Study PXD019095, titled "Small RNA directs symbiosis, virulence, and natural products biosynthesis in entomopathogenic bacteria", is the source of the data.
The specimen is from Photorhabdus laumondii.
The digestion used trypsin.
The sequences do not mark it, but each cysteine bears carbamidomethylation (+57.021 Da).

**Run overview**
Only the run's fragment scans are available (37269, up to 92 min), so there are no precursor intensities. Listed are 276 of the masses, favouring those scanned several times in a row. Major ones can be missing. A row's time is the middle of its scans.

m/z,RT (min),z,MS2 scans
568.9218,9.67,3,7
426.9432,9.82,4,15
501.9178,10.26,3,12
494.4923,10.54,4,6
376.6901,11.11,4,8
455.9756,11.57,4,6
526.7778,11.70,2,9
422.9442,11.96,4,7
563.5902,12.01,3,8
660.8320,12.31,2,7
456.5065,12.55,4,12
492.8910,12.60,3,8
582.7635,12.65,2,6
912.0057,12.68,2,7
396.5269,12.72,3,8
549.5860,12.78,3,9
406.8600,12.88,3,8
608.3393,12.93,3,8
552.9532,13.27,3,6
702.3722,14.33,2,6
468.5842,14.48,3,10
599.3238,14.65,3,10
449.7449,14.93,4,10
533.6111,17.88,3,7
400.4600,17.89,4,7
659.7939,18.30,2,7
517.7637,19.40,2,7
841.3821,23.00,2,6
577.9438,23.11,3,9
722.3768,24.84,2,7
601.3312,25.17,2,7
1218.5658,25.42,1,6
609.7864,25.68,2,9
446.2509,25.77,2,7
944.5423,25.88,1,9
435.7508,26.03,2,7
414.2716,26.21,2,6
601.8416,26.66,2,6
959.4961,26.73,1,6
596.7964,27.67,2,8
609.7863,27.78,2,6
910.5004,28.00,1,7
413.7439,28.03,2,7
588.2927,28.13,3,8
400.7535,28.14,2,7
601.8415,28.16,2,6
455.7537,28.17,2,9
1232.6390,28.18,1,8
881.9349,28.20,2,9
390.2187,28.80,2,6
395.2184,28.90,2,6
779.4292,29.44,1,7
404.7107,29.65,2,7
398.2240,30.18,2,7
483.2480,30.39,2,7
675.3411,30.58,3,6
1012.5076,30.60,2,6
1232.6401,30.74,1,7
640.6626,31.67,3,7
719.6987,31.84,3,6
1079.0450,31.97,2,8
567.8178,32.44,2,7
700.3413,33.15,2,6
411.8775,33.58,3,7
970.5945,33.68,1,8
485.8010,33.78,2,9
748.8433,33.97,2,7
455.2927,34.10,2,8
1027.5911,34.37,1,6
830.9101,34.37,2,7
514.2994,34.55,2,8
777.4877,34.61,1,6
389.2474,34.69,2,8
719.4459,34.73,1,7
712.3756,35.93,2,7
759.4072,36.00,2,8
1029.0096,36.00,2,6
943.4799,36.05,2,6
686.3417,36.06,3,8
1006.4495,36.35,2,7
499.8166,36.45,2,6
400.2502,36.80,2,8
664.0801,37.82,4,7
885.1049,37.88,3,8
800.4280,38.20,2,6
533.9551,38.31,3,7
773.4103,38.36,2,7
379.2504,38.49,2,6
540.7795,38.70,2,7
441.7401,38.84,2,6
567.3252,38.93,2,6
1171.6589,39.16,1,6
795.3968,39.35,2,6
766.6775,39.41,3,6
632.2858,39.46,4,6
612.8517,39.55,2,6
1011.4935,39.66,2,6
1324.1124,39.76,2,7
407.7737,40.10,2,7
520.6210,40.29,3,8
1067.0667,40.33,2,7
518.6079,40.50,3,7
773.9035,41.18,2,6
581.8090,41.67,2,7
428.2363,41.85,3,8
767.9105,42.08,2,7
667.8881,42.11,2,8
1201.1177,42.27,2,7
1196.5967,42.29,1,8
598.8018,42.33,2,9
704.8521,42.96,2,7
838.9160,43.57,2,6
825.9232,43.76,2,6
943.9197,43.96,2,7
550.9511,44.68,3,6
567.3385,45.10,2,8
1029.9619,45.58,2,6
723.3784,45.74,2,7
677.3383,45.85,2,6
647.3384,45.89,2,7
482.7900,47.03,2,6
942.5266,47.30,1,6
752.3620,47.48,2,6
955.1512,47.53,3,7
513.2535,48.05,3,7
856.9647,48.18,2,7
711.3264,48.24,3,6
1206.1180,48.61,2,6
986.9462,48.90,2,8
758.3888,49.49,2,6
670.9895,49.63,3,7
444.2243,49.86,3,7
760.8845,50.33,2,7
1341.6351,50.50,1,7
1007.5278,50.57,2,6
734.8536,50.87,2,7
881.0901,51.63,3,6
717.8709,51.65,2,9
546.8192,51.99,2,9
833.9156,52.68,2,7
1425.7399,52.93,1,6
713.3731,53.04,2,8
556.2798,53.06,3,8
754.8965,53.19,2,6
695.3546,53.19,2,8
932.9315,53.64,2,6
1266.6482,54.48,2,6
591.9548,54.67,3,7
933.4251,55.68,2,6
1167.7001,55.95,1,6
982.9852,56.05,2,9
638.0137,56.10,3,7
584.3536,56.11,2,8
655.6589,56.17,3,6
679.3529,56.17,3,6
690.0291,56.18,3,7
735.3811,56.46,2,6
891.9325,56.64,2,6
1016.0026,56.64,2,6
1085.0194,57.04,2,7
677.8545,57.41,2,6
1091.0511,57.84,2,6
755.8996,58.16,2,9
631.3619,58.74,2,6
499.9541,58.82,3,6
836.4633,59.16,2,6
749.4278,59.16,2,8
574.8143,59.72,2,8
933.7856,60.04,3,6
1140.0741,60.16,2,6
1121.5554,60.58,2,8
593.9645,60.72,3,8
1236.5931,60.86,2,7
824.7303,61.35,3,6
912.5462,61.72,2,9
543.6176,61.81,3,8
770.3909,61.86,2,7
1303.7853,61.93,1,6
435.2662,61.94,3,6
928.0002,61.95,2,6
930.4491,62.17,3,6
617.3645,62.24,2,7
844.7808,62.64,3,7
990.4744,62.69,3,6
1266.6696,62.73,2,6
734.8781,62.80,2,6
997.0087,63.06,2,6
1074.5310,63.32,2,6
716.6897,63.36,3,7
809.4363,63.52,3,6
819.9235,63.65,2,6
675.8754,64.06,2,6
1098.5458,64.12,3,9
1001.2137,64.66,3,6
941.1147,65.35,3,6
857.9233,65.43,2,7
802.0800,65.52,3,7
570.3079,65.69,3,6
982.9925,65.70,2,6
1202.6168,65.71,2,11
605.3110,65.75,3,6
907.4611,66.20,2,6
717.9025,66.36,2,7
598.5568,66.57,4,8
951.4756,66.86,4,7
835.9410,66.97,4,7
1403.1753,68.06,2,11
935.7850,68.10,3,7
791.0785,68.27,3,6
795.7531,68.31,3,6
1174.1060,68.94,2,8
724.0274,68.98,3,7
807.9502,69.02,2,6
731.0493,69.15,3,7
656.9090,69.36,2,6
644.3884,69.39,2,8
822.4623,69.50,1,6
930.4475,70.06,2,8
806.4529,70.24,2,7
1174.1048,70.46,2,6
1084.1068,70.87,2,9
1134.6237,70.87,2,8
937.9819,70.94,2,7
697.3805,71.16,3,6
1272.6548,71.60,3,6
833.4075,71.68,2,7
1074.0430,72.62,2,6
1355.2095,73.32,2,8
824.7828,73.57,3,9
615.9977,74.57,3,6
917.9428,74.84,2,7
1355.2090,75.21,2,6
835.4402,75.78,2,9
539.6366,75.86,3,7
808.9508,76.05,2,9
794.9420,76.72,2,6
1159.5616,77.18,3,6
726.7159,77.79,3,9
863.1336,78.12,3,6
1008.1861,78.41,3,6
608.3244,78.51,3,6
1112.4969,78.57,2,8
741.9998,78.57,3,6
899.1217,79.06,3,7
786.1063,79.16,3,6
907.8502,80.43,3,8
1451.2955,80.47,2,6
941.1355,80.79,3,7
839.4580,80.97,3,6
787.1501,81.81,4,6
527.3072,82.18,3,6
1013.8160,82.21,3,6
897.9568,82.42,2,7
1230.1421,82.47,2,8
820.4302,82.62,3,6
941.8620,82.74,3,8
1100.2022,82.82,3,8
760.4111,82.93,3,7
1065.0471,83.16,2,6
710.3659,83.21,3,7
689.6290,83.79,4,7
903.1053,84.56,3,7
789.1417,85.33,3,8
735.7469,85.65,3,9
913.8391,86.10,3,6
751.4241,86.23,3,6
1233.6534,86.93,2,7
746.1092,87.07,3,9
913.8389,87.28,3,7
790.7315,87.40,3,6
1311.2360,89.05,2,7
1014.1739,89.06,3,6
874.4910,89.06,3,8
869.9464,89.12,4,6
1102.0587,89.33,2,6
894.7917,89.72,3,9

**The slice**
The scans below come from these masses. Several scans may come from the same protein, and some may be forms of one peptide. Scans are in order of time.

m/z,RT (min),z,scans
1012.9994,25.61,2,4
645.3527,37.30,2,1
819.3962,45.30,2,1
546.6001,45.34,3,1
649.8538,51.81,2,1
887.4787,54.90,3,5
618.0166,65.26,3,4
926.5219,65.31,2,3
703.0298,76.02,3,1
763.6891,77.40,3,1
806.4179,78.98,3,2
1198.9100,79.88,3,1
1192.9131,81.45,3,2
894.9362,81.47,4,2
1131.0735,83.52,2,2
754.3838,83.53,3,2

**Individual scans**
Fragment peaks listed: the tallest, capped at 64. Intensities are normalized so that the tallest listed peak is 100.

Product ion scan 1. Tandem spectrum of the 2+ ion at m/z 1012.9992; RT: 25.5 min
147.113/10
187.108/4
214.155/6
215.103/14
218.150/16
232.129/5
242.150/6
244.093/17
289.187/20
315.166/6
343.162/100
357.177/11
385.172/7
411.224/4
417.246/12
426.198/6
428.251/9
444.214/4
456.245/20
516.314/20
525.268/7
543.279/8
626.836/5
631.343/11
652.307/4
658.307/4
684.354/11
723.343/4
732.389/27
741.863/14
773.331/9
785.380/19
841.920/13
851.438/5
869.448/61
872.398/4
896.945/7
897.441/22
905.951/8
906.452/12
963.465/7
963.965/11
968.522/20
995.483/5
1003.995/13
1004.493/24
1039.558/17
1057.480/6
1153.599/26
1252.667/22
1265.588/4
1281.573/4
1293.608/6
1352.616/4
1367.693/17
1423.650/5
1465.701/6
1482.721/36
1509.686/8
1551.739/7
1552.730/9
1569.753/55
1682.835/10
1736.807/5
Peak identities: none
Suggested sequence: no confident match

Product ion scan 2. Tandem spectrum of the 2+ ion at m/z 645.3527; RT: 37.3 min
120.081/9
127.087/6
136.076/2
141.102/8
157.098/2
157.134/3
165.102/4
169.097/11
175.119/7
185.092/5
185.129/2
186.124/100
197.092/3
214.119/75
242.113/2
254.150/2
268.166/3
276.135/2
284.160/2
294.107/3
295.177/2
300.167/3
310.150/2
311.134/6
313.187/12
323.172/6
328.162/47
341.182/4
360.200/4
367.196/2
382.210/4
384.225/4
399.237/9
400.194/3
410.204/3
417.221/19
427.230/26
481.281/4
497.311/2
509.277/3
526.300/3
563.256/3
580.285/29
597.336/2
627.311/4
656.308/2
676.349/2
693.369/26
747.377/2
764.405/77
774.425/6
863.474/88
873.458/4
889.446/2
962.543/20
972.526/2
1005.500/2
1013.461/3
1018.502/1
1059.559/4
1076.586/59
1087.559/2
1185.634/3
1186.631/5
Peak identities: 136.076: imm(Y); 157.134: int(AL-28); 175.119: y1; 185.129: int(AL); 186.124: a2; 197.092: b2-17; 214.119: b2; 300.167: a3; 310.150: b3-18; 311.134: b3-17; 313.187: int(VNV); 328.162: b3; 360.200: y3; 384.225: int(NVVA); 399.237: a4; 400.194: y4-17; 410.204: b4-17; 417.221: y4; 427.230: b4; 509.277: b5-17; 526.300: b5; 563.256: y5-17; 580.285: y5; 597.336: b6; 676.349: y6-17; 693.369: y6; 747.377: y7-17; 764.405: y7; 863.474: y8; 962.543: y9; 1059.559: y10-17; 1076.586: y10
Suggested sequence: NVNVVALYGGQR [high]

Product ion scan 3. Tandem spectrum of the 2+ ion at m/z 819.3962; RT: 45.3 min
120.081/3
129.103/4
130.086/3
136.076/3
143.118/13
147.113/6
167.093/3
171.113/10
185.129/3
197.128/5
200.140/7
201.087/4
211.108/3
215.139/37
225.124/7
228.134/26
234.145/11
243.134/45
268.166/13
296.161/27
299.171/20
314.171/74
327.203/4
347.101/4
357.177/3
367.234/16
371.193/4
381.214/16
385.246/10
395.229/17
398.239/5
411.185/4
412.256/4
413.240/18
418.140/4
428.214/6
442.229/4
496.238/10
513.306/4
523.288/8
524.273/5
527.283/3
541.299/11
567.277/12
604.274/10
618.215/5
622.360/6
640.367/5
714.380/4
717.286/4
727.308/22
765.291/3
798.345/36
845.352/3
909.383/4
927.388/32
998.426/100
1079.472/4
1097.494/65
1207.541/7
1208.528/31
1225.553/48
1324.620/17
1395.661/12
Peak identities: 120.081: imm(F); 129.103: y1-18; 130.086: y1-17; 143.118: int(AV-28); 147.113: y1; 171.113: int(AV); 185.129: int(LA); 200.140: int(VQ-28); 201.087: int(AE); 215.139: a2; 225.124: b2-18; 228.134: int(VQ); 234.145: y2; 243.134: b2; 296.161: b3-18; 299.171: int(AVQ); 314.171: b3; 327.203: int(VQV); 347.101: int(CAD); 371.193: int(VAEA); 381.214: y3; 385.246: a4; 395.229: b4-18; 398.239: int(AVQV); 412.256: int(LAVQ); 413.240: b4; 418.140: int(ACAD); 428.214: int(QVAE); 496.238: y4; 513.306: a5; 523.288: b5-18; 524.273: b5-17; 541.299: b5; 567.277: y5; 604.274: y11-18^2+; 622.360: b6-18; 640.367: b6; 727.308: y6; 798.345: y7; 909.383: y8-18; 927.388: y8; 998.426: y9; 1097.494: y10; 1207.541: y11-18; 1208.528: y11-17; 1225.553: y11; 1324.620: y12; 1395.661: y13
Suggested sequence: ELAVQVAEACADFSK [high]

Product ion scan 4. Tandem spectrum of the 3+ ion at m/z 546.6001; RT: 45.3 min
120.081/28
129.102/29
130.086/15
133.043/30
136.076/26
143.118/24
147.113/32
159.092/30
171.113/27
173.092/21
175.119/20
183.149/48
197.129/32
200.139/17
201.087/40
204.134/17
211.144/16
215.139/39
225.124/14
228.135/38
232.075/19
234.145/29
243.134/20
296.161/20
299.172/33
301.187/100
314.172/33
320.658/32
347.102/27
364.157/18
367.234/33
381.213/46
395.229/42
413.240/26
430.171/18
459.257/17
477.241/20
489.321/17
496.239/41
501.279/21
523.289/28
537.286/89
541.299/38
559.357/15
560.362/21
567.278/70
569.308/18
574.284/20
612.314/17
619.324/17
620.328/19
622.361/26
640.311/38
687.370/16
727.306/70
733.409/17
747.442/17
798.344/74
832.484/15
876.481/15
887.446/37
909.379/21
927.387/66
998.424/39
The same neutral mass as scan 3, at another charge and at about the same time. The peaks in common include that scan's y2, y3, y4, y5, y6, y7, y8 and y9.
Peak identities: 120.081: imm(F); 129.102: y1-18; 130.086: y1-17; 133.043: imm(C(cam)); 143.118: int(AV-28); 147.113: y1; 171.113: int(AV); 173.092: int(AE-28); 200.139: int(VQ-28); 201.087: int(AE); 215.139: a2; 225.124: b2-18; 228.135: int(VQ); 232.075: int(AC); 234.145: y2; 243.134: b2; 296.161: b3-18; 299.172: int(AVQ); 314.172: b3; 347.102: int(CAD); 364.157: y6^2+; 381.213: y3; 395.229: b4-18; 413.240: b4; 496.239: y4; 523.289: b5-18; 541.299: b5; 567.278: y5; 622.361: b6-18; 727.306: y6; 798.344: y7; 909.379: y8-18; 927.387: y8; 998.424: y9
Suggested sequence: ELAVQVAEACADFSK [high]

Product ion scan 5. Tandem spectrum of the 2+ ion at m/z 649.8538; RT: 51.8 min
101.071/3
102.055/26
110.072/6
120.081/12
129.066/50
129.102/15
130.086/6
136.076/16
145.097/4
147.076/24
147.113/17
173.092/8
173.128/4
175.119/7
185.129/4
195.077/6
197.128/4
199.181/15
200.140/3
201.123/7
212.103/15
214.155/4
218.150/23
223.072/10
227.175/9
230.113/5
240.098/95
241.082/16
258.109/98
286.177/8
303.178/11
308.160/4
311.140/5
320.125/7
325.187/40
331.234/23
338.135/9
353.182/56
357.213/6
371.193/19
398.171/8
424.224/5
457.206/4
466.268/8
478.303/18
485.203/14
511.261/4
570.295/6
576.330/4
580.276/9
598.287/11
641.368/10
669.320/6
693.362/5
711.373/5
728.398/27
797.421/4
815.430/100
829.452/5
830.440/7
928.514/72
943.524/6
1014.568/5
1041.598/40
Peak identities: 101.071: imm(Q); 102.055: a1; 120.081: imm(F); 129.102: y1-18; 130.086: y1-17; 136.076: imm(Y); 147.113: y1; 185.129: int(LA); 199.181: int(IL-28); 200.140: y2-18; 201.123: y2-17; 218.150: y2; 227.175: int(IL); 230.113: a2; 240.098: b2-18; 241.082: b2-17; 258.109: b2; 311.140: int(YF); 320.125: int(SSY-18); 331.234: y3; 338.135: int(SSY); 353.182: b3-18; 371.193: b3; 398.171: int(SYF); 424.224: int(YFL); 466.268: b4-18; 478.303: y4; 485.203: int(SSYF); 511.261: int(SYFL); 576.330: y10-18^2+; 641.368: y5; 711.373: y6-17; 728.398: y6; 797.421: y7-18; 815.430: y7; 928.514: y8; 1041.598: y9
Suggested sequence: EQILSSYFLAK [high]

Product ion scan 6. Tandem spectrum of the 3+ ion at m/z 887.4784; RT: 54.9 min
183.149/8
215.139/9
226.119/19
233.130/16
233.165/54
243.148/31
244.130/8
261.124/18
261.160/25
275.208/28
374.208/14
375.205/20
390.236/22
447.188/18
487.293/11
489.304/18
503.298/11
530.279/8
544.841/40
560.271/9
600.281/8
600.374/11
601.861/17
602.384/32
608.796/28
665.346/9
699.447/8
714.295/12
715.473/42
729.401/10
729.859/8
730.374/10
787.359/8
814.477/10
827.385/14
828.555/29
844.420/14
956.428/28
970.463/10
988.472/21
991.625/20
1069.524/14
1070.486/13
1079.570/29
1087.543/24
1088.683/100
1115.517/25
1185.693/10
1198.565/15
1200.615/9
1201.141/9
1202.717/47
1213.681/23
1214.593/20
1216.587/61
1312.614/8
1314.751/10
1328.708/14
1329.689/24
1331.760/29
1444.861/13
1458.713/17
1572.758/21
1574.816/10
Peak identities: none
Suggested sequence: no peptide assigned

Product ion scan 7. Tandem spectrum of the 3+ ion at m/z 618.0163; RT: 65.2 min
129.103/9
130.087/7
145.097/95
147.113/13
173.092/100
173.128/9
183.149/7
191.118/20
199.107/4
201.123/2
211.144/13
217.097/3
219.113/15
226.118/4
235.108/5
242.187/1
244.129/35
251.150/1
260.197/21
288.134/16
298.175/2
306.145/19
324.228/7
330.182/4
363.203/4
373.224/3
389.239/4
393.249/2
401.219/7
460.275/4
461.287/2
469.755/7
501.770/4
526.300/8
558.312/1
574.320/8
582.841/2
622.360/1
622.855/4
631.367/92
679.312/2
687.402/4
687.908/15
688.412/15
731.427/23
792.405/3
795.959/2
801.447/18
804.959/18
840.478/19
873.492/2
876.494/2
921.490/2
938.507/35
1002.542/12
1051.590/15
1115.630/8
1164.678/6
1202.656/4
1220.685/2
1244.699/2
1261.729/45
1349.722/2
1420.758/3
Peak identities: 129.103: y1-18; 130.087: y1-17; 145.097: a2; 147.113: y1; 173.092: b2; 173.128: int(SL-28); 183.149: int(LP-28); 191.118: int(AF-28); 201.123: int(SL); 211.144: int(LP); 217.097: int(FS-18); 219.113: int(AF); 226.118: b3-18; 235.108: int(FS); 242.187: y2-18; 244.129: b3; 251.150: int(LH); 260.197: y2; 288.134: int(AFS-18); 298.175: int(SLP); 306.145: int(AFS); 324.228: int(LPL); 389.239: y3; 460.275: y4; 461.287: int(PLLH); 469.755: y8^2+; 526.300: b10^2+; 574.320: y5; 582.841: y10^2+; 622.360: y11-18^2+; 622.855: y11-17^2+; 631.367: y11^2+; 687.402: y6; 687.908: y12^2+; 688.412: int(PLLHNI); 731.427: y13^2+; 795.959: y14-18^2+; 801.447: b8; 804.959: y14^2+; 840.478: y15^2+; 938.507: y8; 1051.590: b10; 1164.678: y10; 1244.699: y11-17; 1261.729: y11
Suggested sequence: TAAFSLPLLHNINAELK [high]

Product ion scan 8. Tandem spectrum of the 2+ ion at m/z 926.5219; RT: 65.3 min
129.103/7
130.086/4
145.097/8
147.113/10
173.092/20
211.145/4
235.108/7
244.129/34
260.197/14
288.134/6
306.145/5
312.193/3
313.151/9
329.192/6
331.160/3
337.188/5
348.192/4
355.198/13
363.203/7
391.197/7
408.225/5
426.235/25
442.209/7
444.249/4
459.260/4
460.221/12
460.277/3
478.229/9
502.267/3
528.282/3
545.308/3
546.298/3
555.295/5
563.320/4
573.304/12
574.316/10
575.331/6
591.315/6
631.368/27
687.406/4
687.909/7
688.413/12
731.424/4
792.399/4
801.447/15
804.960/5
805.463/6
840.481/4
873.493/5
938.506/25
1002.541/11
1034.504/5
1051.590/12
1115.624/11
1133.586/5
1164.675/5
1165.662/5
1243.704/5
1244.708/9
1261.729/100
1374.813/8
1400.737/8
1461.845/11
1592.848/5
The same neutral mass as scan 7, at another charge and at about the same time. Shared peaks include that scan's y8, y10, y11, y11^2+, y12^2+, y13^2+, y14^2+ and y15^2+.
Peak identities: 129.103: y1-18; 130.086: y1-17; 145.097: a2; 147.113: y1; 173.092: b2; 211.145: int(LP); 235.108: int(FS); 244.129: b3; 260.197: y2; 288.134: int(AFS-18); 306.145: int(AFS); 348.192: int(FSL); 363.203: a4; 391.197: b4; 460.221: b5-18; 460.277: y4; 478.229: b5; 563.320: a6; 573.304: b6-18; 574.316: y5; 575.331: int(PLLHN); 591.315: b6; 631.368: y11^2+; 687.406: y6; 687.909: y12^2+; 688.413: int(PLLHNI); 731.424: y13^2+; 801.447: b8; 804.960: y14^2+; 805.463: y14^2+ isotope; 840.481: y15^2+; 938.506: y8; 1051.590: b10; 1164.675: y10; 1165.662: y10 isotope; 1244.708: y11-17; 1261.729: y11; 1374.813: y12; 1461.845: y13; 1592.848: b15
Suggested sequence: TAAFSLPLLHNINAELK [high]

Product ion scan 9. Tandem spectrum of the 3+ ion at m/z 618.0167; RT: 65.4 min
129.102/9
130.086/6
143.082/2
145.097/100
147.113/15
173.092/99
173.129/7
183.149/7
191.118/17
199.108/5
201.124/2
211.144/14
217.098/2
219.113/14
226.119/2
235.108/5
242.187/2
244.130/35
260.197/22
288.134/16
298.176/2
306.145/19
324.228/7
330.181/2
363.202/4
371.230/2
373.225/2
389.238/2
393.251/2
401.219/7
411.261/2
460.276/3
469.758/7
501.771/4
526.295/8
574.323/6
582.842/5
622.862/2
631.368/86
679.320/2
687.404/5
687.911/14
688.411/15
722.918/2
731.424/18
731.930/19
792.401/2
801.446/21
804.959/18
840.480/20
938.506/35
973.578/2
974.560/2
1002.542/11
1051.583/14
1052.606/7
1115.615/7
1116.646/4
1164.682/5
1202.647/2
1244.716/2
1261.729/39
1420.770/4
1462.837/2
The same neutral mass as scan 8, in a different charge state and at about the same time. The peaks in common include scan 8's y8, y10, y11, y11^2+, y12^2+, y13^2+, y14^2+ and y15^2+.
Peak identities: 129.102: y1-18; 130.086: y1-17; 143.082: int(AA); 145.097: a2; 147.113: y1; 173.092: b2; 173.129: int(SL-28); 183.149: int(LP-28); 191.118: int(AF-28); 201.124: int(SL); 211.144: int(LP); 217.098: int(FS-18); 219.113: int(AF); 226.119: b3-18; 235.108: int(FS); 242.187: y2-18; 244.130: b3; 260.197: y2; 288.134: int(AFS-18); 298.176: int(SLP); 306.145: int(AFS); 324.228: int(LPL); 371.230: y3-18; 389.238: y3; 411.261: int(SLPL); 460.276: y4; 469.758: y8^2+; 526.295: b10^2+; 574.323: y5; 582.842: y10^2+; 622.862: y11-17^2+; 631.368: y11^2+; 687.404: y6; 687.911: y12^2+; 688.411: int(PLLHNI); 722.918: y13-17^2+; 731.424: y13^2+; 731.930: y13^2+ isotope; 801.446: b8; 804.959: y14^2+; 840.480: y15^2+; 938.506: y8; 1051.583: b10; 1164.682: y10; 1244.716: y11-17; 1261.729: y11
Suggested sequence: TAAFSLPLLHNINAELK [high]

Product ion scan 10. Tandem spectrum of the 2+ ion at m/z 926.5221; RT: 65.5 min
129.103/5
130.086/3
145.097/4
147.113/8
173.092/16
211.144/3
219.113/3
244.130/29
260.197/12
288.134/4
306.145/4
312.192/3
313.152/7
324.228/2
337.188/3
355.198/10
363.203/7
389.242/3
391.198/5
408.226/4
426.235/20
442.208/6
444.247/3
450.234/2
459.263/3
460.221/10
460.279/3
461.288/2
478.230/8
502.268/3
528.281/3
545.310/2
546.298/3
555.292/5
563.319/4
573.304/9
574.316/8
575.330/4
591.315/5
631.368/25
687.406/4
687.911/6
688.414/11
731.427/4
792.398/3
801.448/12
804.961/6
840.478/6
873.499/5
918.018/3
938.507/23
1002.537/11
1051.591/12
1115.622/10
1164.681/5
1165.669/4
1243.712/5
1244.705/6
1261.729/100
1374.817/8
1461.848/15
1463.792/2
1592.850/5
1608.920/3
Same precursor as scan 8 and at about the same time. Shared peaks include that scan's y11, y11^2+, y12, y12^2+, y13, y13^2+, y14^2+ and y15^2+.
Peak identities: 129.103: y1-18; 130.086: y1-17; 145.097: a2; 147.113: y1; 173.092: b2; 211.144: int(LP); 219.113: int(AF); 244.130: b3; 260.197: y2; 288.134: int(AFS-18); 306.145: int(AFS); 324.228: int(LPL); 363.203: a4; 389.242: y3; 391.198: b4; 450.234: a5; 460.221: b5-18; 460.279: y4; 461.288: int(PLLH); 478.230: b5; 563.319: a6; 573.304: b6-18; 574.316: y5; 575.330: int(PLLHN); 591.315: b6; 631.368: y11^2+; 687.406: y6; 687.911: y12^2+; 688.414: int(PLLHNI); 731.427: y13^2+; 801.448: b8; 804.961: y14^2+; 840.478: y15^2+; 918.018: precursor-17^2+; 938.507: y8; 1051.591: b10; 1164.681: y10; 1165.669: y10 isotope; 1243.712: y11-18; 1244.705: y11-17; 1261.729: y11; 1374.817: y12; 1461.848: y13; 1463.792: b14; 1592.850: b15; 1608.920: y14
Suggested sequence: TAAFSLPLLHNINAELK [high]

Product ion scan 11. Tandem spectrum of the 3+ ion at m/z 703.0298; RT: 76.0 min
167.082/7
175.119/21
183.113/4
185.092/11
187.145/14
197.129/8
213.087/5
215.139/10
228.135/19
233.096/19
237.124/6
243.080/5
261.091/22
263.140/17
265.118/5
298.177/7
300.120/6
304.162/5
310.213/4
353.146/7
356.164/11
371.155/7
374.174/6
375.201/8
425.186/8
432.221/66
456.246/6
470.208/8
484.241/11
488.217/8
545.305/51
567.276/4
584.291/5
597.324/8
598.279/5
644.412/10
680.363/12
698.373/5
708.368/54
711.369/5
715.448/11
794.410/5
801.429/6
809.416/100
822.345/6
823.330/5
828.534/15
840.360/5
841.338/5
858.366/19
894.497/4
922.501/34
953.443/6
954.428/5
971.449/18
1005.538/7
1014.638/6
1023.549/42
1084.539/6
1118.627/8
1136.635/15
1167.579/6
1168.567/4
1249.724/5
Peak identities: none
Suggested sequence: not identified

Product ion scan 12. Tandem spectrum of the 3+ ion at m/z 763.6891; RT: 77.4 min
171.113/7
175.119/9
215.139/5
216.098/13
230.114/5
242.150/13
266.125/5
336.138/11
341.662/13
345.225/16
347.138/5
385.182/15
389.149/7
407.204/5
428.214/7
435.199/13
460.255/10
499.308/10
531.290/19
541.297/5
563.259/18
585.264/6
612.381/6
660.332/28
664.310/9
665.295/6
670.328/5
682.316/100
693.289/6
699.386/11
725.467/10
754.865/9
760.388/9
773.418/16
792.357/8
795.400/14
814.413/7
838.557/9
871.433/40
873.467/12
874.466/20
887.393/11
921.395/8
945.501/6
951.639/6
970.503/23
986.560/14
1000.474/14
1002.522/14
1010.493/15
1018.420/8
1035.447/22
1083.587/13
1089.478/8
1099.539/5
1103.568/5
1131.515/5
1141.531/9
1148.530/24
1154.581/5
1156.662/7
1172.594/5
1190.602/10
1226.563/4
Peak identities: 230.114: y2-18; 336.138: b3; 341.662: y6^2+; 347.138: int(MSQ); 385.182: y3; 435.199: int(PAEH); 563.259: int(PAEHQ); 585.264: y5; 664.310: y6-18; 665.295: y6-17; 682.316: y6; 693.289: b6; 792.357: b7; 795.400: y7; 921.395: b8; 1010.493: y9; 1018.420: b9-17; 1035.447: b9; 1141.531: y10; 1148.530: b10
Suggested sequence: MGFIEDVENIMSQIPAEHQT [high]

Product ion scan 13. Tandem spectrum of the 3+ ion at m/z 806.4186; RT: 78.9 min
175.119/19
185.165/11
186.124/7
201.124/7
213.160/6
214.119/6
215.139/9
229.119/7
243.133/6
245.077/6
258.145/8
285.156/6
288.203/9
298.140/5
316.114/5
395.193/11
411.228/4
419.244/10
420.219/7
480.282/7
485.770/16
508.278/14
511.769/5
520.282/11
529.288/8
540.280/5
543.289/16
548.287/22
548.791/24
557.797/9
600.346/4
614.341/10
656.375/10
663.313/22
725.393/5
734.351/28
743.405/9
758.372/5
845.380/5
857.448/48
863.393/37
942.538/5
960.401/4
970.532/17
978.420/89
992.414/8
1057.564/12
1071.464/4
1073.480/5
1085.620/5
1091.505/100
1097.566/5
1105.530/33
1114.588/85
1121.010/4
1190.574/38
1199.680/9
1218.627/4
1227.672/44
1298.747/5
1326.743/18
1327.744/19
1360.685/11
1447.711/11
Peak identities: 175.119: y1; 185.165: int(LV-28); 201.124: int(LS); 213.160: int(LV); 215.139: int(TL); 229.119: int(LD); 245.077: int(DE); 258.145: int(LSG); 288.203: y2; 316.114: int(DEA); 419.244: y3; 420.219: b8-18^2+; 485.770: b9^2+; 520.282: b10-18^2+; 529.288: b10^2+; 543.289: b5; 548.287: y4; 548.791: b11-18^2+; 557.797: b11^2+; 614.341: b12^2+; 656.375: b6; 663.313: y5; 725.393: b7-18; 734.351: y6; 743.405: b7; 845.380: y7-18; 857.448: b8; 863.393: y7; 942.538: a9; 970.532: b9; 978.420: y8; 1057.564: b10; 1091.505: y9; 1097.566: b11-17; 1114.588: b11; 1190.574: y10; 1199.680: a12; 1227.672: b12; 1298.747: a13; 1326.743: b13; 1327.744: b13 isotope; 1360.685: y12; 1447.711: y13
Suggested sequence: RGTLDLSNLSGLVLDEADEMLR [high]

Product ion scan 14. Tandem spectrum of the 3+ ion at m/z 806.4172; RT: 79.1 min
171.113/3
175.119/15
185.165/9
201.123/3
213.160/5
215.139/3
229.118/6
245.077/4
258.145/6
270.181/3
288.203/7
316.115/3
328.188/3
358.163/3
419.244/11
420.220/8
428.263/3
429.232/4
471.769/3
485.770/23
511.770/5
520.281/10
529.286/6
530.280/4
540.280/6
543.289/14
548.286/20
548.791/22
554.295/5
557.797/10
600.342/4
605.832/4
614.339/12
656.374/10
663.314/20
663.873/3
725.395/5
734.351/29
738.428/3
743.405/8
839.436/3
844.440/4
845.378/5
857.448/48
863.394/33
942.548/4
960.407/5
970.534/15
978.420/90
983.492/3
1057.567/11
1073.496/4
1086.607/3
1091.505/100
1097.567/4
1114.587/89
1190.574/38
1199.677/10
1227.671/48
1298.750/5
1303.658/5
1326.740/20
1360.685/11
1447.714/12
The same precursor as scan 13 and at about the same time. Recurring here: that scan's y5, y6, y7, y8, y9, y10, y12 and y13.
Peak identities: 171.113: int(GL); 175.119: y1; 185.165: int(LV-28); 201.123: int(LS); 213.160: int(LV); 215.139: int(TL); 229.118: int(LD); 245.077: int(DE); 258.145: int(LSG); 270.181: int(GLV); 288.203: y2; 316.115: int(DEA); 328.188: int(VLD); 358.163: int(LDE); 419.244: y3; 420.220: b8-18^2+; 428.263: b4; 429.232: b8^2+; 485.770: b9^2+; 520.281: b10-18^2+; 529.286: b10^2+; 530.280: y4-18; 543.289: b5; 548.286: y4; 548.791: b11-18^2+; 557.797: b11^2+; 605.832: b12-17^2+; 614.339: b12^2+; 656.374: b6; 663.314: y5; 663.873: b13^2+; 725.395: b7-18; 734.351: y6; 743.405: b7; 839.436: b8-18; 845.378: y7-18; 857.448: b8; 863.394: y7; 942.548: a9; 960.407: y8-18; 970.534: b9; 978.420: y8; 1057.567: b10; 1073.496: y9-18; 1091.505: y9; 1097.567: b11-17; 1114.587: b11; 1190.574: y10; 1199.677: a12; 1227.671: b12; 1298.750: a13; 1303.658: y11; 1326.740: b13; 1360.685: y12; 1447.714: y13
Suggested sequence: RGTLDLSNLSGLVLDEADEMLR [high]

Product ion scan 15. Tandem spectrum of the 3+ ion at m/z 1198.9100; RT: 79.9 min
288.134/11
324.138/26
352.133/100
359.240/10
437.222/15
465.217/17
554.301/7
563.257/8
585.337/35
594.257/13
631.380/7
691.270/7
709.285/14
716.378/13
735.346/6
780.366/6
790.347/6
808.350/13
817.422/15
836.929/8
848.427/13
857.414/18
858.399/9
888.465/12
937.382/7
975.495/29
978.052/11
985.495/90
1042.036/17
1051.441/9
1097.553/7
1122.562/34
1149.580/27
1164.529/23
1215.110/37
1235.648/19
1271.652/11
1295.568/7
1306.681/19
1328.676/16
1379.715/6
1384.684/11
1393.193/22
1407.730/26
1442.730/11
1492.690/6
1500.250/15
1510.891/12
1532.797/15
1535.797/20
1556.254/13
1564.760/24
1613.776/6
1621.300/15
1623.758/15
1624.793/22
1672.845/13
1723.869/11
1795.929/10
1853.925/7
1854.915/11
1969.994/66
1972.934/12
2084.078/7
Peak identities: 288.134: b3-64; 324.138: a3; 352.133: b3; 359.240: y3; 437.222: a4; 465.217: b4; 563.257: int(PAEHQ); 585.337: y5; 594.257: b5; 691.270: b6-18; 709.285: b6; 716.378: y6; 780.366: a7; 790.347: b7-18; 808.350: b7; 817.422: y7; 836.929: y15^2+; 888.465: y8; 975.495: y9; 985.495: y18^2+; 1042.036: y19^2+; 1051.441: b9; 1097.553: y20-17^2+; 1122.562: y10; 1149.580: y21^2+; 1164.529: b10; 1215.110: y22^2+; 1235.648: y11; 1271.652: y23^2+; 1295.568: b11; 1306.681: y12; 1328.676: y24^2+; 1384.684: y25-17^2+; 1393.193: y25^2+; 1407.730: y13; 1442.730: y26^2+; 1500.250: y27^2+; 1535.797: y14; 1556.254: y28-17^2+; 1564.760: y28^2+; 1621.300: y29^2+; 1623.758: b14; 1672.845: y15; 1854.915: y17-18; 1969.994: y18
Suggested sequence: M[+15.9949]GFIEDVENIMSQIPAEHQTALFSATMPEAIR at M+2 [high]

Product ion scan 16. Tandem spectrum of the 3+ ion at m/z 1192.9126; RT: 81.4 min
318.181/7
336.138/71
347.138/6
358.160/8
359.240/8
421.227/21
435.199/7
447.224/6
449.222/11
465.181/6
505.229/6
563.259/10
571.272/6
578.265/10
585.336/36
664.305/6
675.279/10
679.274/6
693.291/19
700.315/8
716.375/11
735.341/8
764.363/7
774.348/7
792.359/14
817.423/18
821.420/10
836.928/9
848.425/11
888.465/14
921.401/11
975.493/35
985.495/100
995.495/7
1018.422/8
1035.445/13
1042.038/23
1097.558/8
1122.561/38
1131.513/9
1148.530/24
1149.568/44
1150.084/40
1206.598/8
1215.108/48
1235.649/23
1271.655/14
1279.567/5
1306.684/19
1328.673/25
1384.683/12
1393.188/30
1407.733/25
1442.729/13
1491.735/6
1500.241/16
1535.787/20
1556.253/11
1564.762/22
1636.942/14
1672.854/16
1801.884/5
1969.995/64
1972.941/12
Relative to scan 12, this peptide measures about 1287.67 Da heavier. Shared peaks include that scan's b3, b6, b7, b8, b9 and b10. Moved by the same mass, divided by the ion's charge: that scan's y3 to 1672.854 (y15 here), y6 to 1969.995 (y18 here), y6^2+ to 985.495 (y18^2+ here).
Peak identities: 318.181: int(GFI); 336.138: b3; 347.138: int(MSQ); 358.160: int(IED); 359.240: y3; 421.227: a4; 435.199: int(PAEH); 447.224: int(GFIE); 449.222: b4; 505.229: int(FIED); 563.259: int(PAEHQ); 578.265: b5; 585.336: y5; 664.305: int(PAEHQT); 675.279: b6-18; 693.291: b6; 716.375: y6; 764.363: a7; 774.348: b7-18; 792.359: b7; 817.423: y7; 836.928: y15^2+; 888.465: y8; 921.401: b8; 975.493: y9; 985.495: y18^2+; 1018.422: b9-17; 1035.445: b9; 1042.038: y19^2+; 1097.558: y20-17^2+; 1122.561: y10; 1131.513: b10-17; 1148.530: b10; 1206.598: y22-17^2+; 1215.108: y22^2+; 1235.649: y11; 1271.655: y23^2+; 1279.567: b11; 1306.684: y12; 1328.673: y24^2+; 1384.683: y25-17^2+; 1393.188: y25^2+; 1407.733: y13; 1442.729: y26^2+; 1491.735: y27-17^2+; 1500.241: y27^2+; 1535.787: y14; 1556.253: y28-17^2+; 1564.762: y28^2+; 1672.854: y15; 1801.884: y16; 1969.995: y18
Suggested sequence: MGFIEDVENIMSQIPAEHQTALFSATMPEAIR [high]

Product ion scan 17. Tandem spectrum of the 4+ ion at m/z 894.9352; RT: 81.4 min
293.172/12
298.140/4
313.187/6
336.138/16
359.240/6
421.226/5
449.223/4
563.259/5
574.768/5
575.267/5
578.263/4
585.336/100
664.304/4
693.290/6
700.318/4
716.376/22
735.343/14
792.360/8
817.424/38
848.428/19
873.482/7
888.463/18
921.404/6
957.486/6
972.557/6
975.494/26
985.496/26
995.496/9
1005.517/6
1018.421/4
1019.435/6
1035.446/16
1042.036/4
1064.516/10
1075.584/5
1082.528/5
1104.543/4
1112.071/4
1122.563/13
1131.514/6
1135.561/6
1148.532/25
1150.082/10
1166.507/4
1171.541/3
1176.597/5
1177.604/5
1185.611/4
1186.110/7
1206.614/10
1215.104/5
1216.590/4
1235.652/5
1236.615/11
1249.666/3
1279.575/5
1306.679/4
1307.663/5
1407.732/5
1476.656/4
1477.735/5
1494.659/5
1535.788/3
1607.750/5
The same neutral mass as scan 16, in a different charge state and at about the same time. Recurring here: that scan's y10, y11, y12, y13, y14, y18^2+, y19^2+ and y22^2+.
Peak identities: 293.172: y5^2+; 298.140: int(PAE); 336.138: b3; 359.240: y3; 421.226: a4; 449.223: b4; 563.259: int(PAEHQ); 578.263: b5; 585.336: y5; 664.304: int(PAEHQT); 693.290: b6; 716.376: y6; 792.360: b7; 817.424: y7; 888.463: y8; 921.404: b8; 957.486: y9-18; 975.494: y9; 985.496: y18^2+; 1018.421: b9-17; 1019.435: b9-17 isotope; 1035.446: b9; 1042.036: y19^2+; 1104.543: y10-18; 1122.563: y10; 1131.514: b10-17; 1148.532: b10; 1171.541: b21^2+; 1215.104: y22^2+; 1235.652: y11; 1279.575: b11; 1306.679: y12; 1307.663: y12 isotope; 1407.732: y13; 1476.656: b13-18; 1494.659: b13; 1535.788: y14; 1607.750: b14
Suggested sequence: MGFIEDVENIMSQIPAEHQTALFSATMPEAIR [high]

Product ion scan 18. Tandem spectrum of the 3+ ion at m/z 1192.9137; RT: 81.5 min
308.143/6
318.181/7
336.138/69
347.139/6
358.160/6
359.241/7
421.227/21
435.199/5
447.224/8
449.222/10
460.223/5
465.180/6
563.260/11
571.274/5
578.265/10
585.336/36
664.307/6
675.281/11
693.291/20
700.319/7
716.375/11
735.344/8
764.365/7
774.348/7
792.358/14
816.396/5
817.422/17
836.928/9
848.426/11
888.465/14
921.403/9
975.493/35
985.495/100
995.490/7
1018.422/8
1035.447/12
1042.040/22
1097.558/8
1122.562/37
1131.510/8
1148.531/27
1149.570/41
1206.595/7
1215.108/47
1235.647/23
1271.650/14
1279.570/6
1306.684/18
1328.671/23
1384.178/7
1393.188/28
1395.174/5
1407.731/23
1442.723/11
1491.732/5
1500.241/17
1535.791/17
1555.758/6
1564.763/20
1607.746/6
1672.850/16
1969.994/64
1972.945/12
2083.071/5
The same precursor as scan 16 and at about the same time. The peaks in common include that scan's y19^2+, y22^2+, y23^2+, y24^2+, y25^2+, y26^2+, y27^2+ and y28^2+.
Peak identities: 308.143: a3; 318.181: int(GFI); 336.138: b3; 347.139: int(MSQ); 358.160: int(IED); 359.241: y3; 421.227: a4; 435.199: int(PAEH); 447.224: int(GFIE); 449.222: b4; 460.223: int(IMSQ); 563.260: int(PAEHQ); 578.265: b5; 585.336: y5; 664.307: int(PAEHQT); 675.281: b6-18; 693.291: b6; 716.375: y6; 764.365: a7; 774.348: b7-18; 792.358: b7; 817.422: y7; 836.928: y15^2+; 888.465: y8; 921.403: b8; 975.493: y9; 985.495: y18^2+; 1018.422: b9-17; 1035.447: b9; 1042.040: y19^2+; 1097.558: y20-17^2+; 1122.562: y10; 1131.510: b10-17; 1148.531: b10; 1206.595: y22-17^2+; 1215.108: y22^2+; 1235.647: y11; 1271.650: y23^2+; 1279.570: b11; 1306.684: y12; 1328.671: y24^2+; 1384.178: y25-18^2+; 1393.188: y25^2+; 1407.731: y13; 1442.723: y26^2+; 1491.732: y27-17^2+; 1500.241: y27^2+; 1535.791: y14; 1555.758: y28-18^2+; 1564.763: y28^2+; 1607.746: b14; 1672.850: y15; 1969.994: y18; 2083.071: y19
Suggested sequence: MGFIEDVENIMSQIPAEHQTALFSATMPEAIR [high]

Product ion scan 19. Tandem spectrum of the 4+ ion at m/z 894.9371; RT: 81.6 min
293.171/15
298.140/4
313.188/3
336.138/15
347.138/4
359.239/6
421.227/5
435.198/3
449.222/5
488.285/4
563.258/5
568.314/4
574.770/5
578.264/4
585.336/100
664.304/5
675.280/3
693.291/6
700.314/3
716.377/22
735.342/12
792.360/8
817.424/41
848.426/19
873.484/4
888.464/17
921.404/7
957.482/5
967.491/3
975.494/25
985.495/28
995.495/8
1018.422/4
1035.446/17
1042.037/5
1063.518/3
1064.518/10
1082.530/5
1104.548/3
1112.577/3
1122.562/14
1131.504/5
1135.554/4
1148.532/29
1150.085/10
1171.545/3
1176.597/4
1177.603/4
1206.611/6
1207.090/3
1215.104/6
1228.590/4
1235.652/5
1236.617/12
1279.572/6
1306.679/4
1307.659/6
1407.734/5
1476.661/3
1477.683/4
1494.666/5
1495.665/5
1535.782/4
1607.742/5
The same neutral mass as scan 18, at another charge and at about the same time. Recurring here: scan 18's y10, y11, y12, y13, y14, y18^2+, y19^2+ and y22^2+.
Peak identities: 293.171: y5^2+; 298.140: int(PAE); 336.138: b3; 347.138: int(MSQ); 359.239: y3; 421.227: a4; 435.198: int(PAEH); 449.222: b4; 488.285: y4; 563.258: int(PAEHQ); 568.314: y5-17; 578.264: b5; 585.336: y5; 664.304: int(PAEHQT); 675.280: b6-18; 693.291: b6; 716.377: y6; 792.360: b7; 817.424: y7; 888.464: y8; 921.404: b8; 957.482: y9-18; 975.494: y9; 985.495: y18^2+; 1018.422: b9-17; 1035.446: b9; 1042.037: y19^2+; 1104.548: y10-18; 1122.562: y10; 1131.504: b10-17; 1148.532: b10; 1171.545: b21^2+; 1215.104: y22^2+; 1235.652: y11; 1279.572: b11; 1306.679: y12; 1407.734: y13; 1476.661: b13-18; 1477.683: b13-18 isotope; 1494.666: b13; 1495.665: b13 isotope; 1535.782: y14; 1607.742: b14
Suggested sequence: MGFIEDVENIMSQIPAEHQTALFSATMPEAIR [high]

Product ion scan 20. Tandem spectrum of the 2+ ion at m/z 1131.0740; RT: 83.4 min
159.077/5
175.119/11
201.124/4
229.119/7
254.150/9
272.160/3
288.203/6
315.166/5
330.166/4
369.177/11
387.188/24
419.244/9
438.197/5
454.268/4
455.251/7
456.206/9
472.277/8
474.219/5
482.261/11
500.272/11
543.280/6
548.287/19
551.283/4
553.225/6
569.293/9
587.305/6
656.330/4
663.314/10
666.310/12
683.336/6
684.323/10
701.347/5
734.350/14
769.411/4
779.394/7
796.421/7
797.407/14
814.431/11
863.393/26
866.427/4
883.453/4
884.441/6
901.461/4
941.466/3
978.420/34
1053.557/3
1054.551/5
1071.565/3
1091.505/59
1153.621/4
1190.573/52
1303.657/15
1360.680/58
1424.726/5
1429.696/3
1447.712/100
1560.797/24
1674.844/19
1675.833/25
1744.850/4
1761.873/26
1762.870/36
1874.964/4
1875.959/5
Compared with scan 14, this peptide measures about 156.10 Da lighter. Shared peaks include scan 14's y6, y7, y8, y9, y10, y11, y12 and y13. Moved by the same mass: that scan's b4 to 272.160 (b3 here), b5 to 387.188 (b4 here), b6 to 500.272 (b5 here), b7 to 587.305 (b6 here), b8 to 701.347 (b7 here).
Peak identities: 159.077: b2; 175.119: y1; 201.124: int(LS); 229.119: int(LD); 254.150: b3-18; 272.160: b3; 288.203: y2; 315.166: int(LSN); 330.166: int(TLD); 369.177: b4-18; 387.188: b4; 419.244: y3; 472.277: a5; 482.261: b5-18; 500.272: b5; 548.287: y4; 569.293: b6-18; 587.305: b6; 663.314: y5; 683.336: b7-18; 684.323: b7-17; 701.347: b7; 734.350: y6; 796.421: b8-18; 797.407: b8-17; 814.431: b8; 863.393: y7; 883.453: b9-18; 884.441: b9-17; 901.461: b9; 941.466: b10-17; 978.420: y8; 1053.557: b11-18; 1054.551: b11-17; 1071.565: b11; 1091.505: y9; 1153.621: b12-17; 1190.573: y10; 1303.657: y11; 1360.680: y12; 1429.696: y13-18; 1447.712: y13; 1560.797: y14; 1674.844: y15; 1675.833: y15 isotope; 1744.850: y16-17; 1761.873: y16; 1762.870: y16 isotope; 1874.964: y17; 1875.959: y17 isotope
Suggested sequence: GTLDLSNLSGLVLDEADEMLR [high]

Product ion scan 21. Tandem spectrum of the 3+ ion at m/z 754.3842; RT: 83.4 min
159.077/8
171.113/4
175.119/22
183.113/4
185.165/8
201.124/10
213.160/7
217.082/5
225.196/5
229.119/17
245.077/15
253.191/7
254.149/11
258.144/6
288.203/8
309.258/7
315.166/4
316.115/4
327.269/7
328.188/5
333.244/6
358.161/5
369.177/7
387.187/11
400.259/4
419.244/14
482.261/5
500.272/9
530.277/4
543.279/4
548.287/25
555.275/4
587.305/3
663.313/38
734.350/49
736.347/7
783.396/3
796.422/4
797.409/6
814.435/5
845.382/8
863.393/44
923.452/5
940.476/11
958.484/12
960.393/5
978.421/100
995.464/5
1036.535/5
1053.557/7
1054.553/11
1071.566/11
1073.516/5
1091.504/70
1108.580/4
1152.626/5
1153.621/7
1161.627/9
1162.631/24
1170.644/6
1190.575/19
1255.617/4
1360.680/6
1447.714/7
Same neutral mass as scan 20, in a different charge state and at about the same time. Shared peaks include that scan's y5, y6, y7, y8, y9, y10, y12 and y13.
Peak identities: 159.077: b2; 171.113: int(GL); 175.119: y1; 183.113: int(LS-18); 185.165: int(LV-28); 201.124: int(LS); 213.160: int(LV); 217.082: int(DE-28); 229.119: int(LD); 245.077: int(DE); 254.149: b3-18; 258.144: int(LSG); 288.203: y2; 315.166: int(LSN); 316.115: int(DEA); 328.188: int(VLD); 358.161: int(LDE); 369.177: b4-18; 387.187: b4; 419.244: y3; 482.261: b5-18; 500.272: b5; 530.277: y4-18; 548.287: y4; 587.305: b6; 663.313: y5; 734.350: y6; 796.422: b8-18; 797.409: b8-17; 814.435: b8; 845.382: y7-18; 863.393: y7; 940.476: b10-18; 958.484: b10; 978.421: y8; 1053.557: b11-18; 1071.566: b11; 1091.504: y9; 1152.626: b12-18; 1153.621: b12-17; 1170.644: b12; 1190.575: y10; 1360.680: y12; 1447.714: y13
Suggested sequence: GTLDLSNLSGLVLDEADEMLR [high]

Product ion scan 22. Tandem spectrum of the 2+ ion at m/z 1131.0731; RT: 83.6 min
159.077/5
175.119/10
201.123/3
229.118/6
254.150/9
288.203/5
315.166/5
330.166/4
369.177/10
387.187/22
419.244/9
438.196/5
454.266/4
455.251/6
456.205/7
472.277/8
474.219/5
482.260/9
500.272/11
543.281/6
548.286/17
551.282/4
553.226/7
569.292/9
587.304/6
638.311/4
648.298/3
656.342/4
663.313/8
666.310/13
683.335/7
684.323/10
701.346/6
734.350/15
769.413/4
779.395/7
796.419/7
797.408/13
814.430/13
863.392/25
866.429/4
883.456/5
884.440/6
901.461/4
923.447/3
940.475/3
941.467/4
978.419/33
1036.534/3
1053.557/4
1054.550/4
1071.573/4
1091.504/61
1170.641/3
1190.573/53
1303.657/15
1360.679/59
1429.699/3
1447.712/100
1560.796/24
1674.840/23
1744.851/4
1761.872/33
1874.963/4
Same neutral mass as scan 21, in a different charge state and at about the same time. The peaks in common include that scan's y5, y6, y7, y8, y9, y10, y12 and y13.
Peak identities: 159.077: b2; 175.119: y1; 201.123: int(LS); 229.118: int(LD); 254.150: b3-18; 288.203: y2; 315.166: int(LSN); 330.166: int(TLD); 369.177: b4-18; 387.187: b4; 419.244: y3; 472.277: a5; 482.260: b5-18; 500.272: b5; 548.286: y4; 569.292: b6-18; 587.304: b6; 663.313: y5; 683.335: b7-18; 684.323: b7-17; 701.346: b7; 734.350: y6; 796.419: b8-18; 797.408: b8-17; 814.430: b8; 863.392: y7; 883.456: b9-18; 884.440: b9-17; 901.461: b9; 940.475: b10-18; 941.467: b10-18 isotope; 978.419: y8; 1053.557: b11-18; 1054.550: b11-17; 1071.573: b11; 1091.504: y9; 1170.641: b12; 1190.573: y10; 1303.657: y11; 1360.679: y12; 1429.699: y13-18; 1447.712: y13; 1560.796: y14; 1674.840: y15; 1744.851: y16-17; 1761.872: y16; 1874.963: y17
Suggested sequence: GTLDLSNLSGLVLDEADEMLR [high]

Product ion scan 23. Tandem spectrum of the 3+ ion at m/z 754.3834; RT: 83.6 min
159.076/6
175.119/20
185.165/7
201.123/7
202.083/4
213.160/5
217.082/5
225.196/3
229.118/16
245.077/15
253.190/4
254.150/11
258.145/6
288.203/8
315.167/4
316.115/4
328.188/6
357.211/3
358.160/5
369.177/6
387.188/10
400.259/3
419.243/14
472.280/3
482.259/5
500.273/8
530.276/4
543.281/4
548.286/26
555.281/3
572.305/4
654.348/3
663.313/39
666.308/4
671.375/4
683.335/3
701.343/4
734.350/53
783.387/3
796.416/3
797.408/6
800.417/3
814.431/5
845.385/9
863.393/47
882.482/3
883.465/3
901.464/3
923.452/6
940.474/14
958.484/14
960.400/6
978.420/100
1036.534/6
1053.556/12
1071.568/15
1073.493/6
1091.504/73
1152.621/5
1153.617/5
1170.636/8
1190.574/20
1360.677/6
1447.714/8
Same precursor as scan 21 and at about the same time. The peaks in common include scan 21's y5, y6, y7, y8, y9, y10, y12 and y13.
Peak identities: 159.076: b2; 175.119: y1; 185.165: int(LV-28); 201.123: int(LS); 202.083: int(SN); 213.160: int(LV); 217.082: int(DE-28); 229.118: int(LD); 245.077: int(DE); 254.150: b3-18; 258.145: int(LSG); 288.203: y2; 315.167: int(LSN); 316.115: int(DEA); 328.188: int(VLD); 357.211: int(SGLV); 358.160: int(LDE); 369.177: b4-18; 387.188: b4; 419.243: y3; 472.280: a5; 482.259: b5-18; 500.273: b5; 530.276: y4-18; 548.286: y4; 663.313: y5; 683.335: b7-18; 701.343: b7; 734.350: y6; 796.416: b8-18; 797.408: b8-17; 814.431: b8; 845.385: y7-18; 863.393: y7; 901.464: b9; 940.474: b10-18; 958.484: b10; 978.420: y8; 1053.556: b11-18; 1071.568: b11; 1073.493: y9-18; 1091.504: y9; 1152.621: b12-18; 1153.617: b12-17; 1170.636: b12; 1190.574: y10; 1360.677: y12; 1447.714: y13
Suggested sequence: GTLDLSNLSGLVLDEADEMLR [high]

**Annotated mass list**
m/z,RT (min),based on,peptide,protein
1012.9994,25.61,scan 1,unassigned,-
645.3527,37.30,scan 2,NVNVVALYGGQR,deaD
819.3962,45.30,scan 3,ELAVQVAEACADFSK,deaD
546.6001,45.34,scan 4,ELAVQVAEACADFSK,deaD
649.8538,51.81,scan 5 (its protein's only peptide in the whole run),EQILSSYFLAK,PAS domain-containing protein (A0A6L9JK90) (rests on one peptide)
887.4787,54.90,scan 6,unassigned,-
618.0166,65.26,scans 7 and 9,TAAFSLPLLHNINAELK,deaD
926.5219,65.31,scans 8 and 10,TAAFSLPLLHNINAELK,deaD
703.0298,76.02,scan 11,unassigned,-
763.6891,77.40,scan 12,MGFIEDVENIMSQIPAEHQT,deaD
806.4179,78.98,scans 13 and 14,RGTLDLSNLSGLVLDEADEMLR,deaD
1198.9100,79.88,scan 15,M[+15.9949]GFIEDVENIMSQIPAEHQTALFSATMPEAIR at M+2,deaD
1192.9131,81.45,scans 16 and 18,MGFIEDVENIMSQIPAEHQTALFSATMPEAIR,deaD
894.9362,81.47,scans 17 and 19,MGFIEDVENIMSQIPAEHQTALFSATMPEAIR,deaD
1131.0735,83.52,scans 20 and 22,GTLDLSNLSGLVLDEADEMLR,deaD
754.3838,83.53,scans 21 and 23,GTLDLSNLSGLVLDEADEMLR,deaD

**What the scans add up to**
- Scans 2, 3, 4, 7, 8, 9, 10, 12, 13, 14, 15, 16, 17, 18, 19, 20, 21, 22 and 23: 7 peptides of ATP-dependent RNA helicase DeaD (deaD, A0A6L9JST2). These scans cover residues 58-74, 86-100, 104-115 and 143-196 of its 639 residues.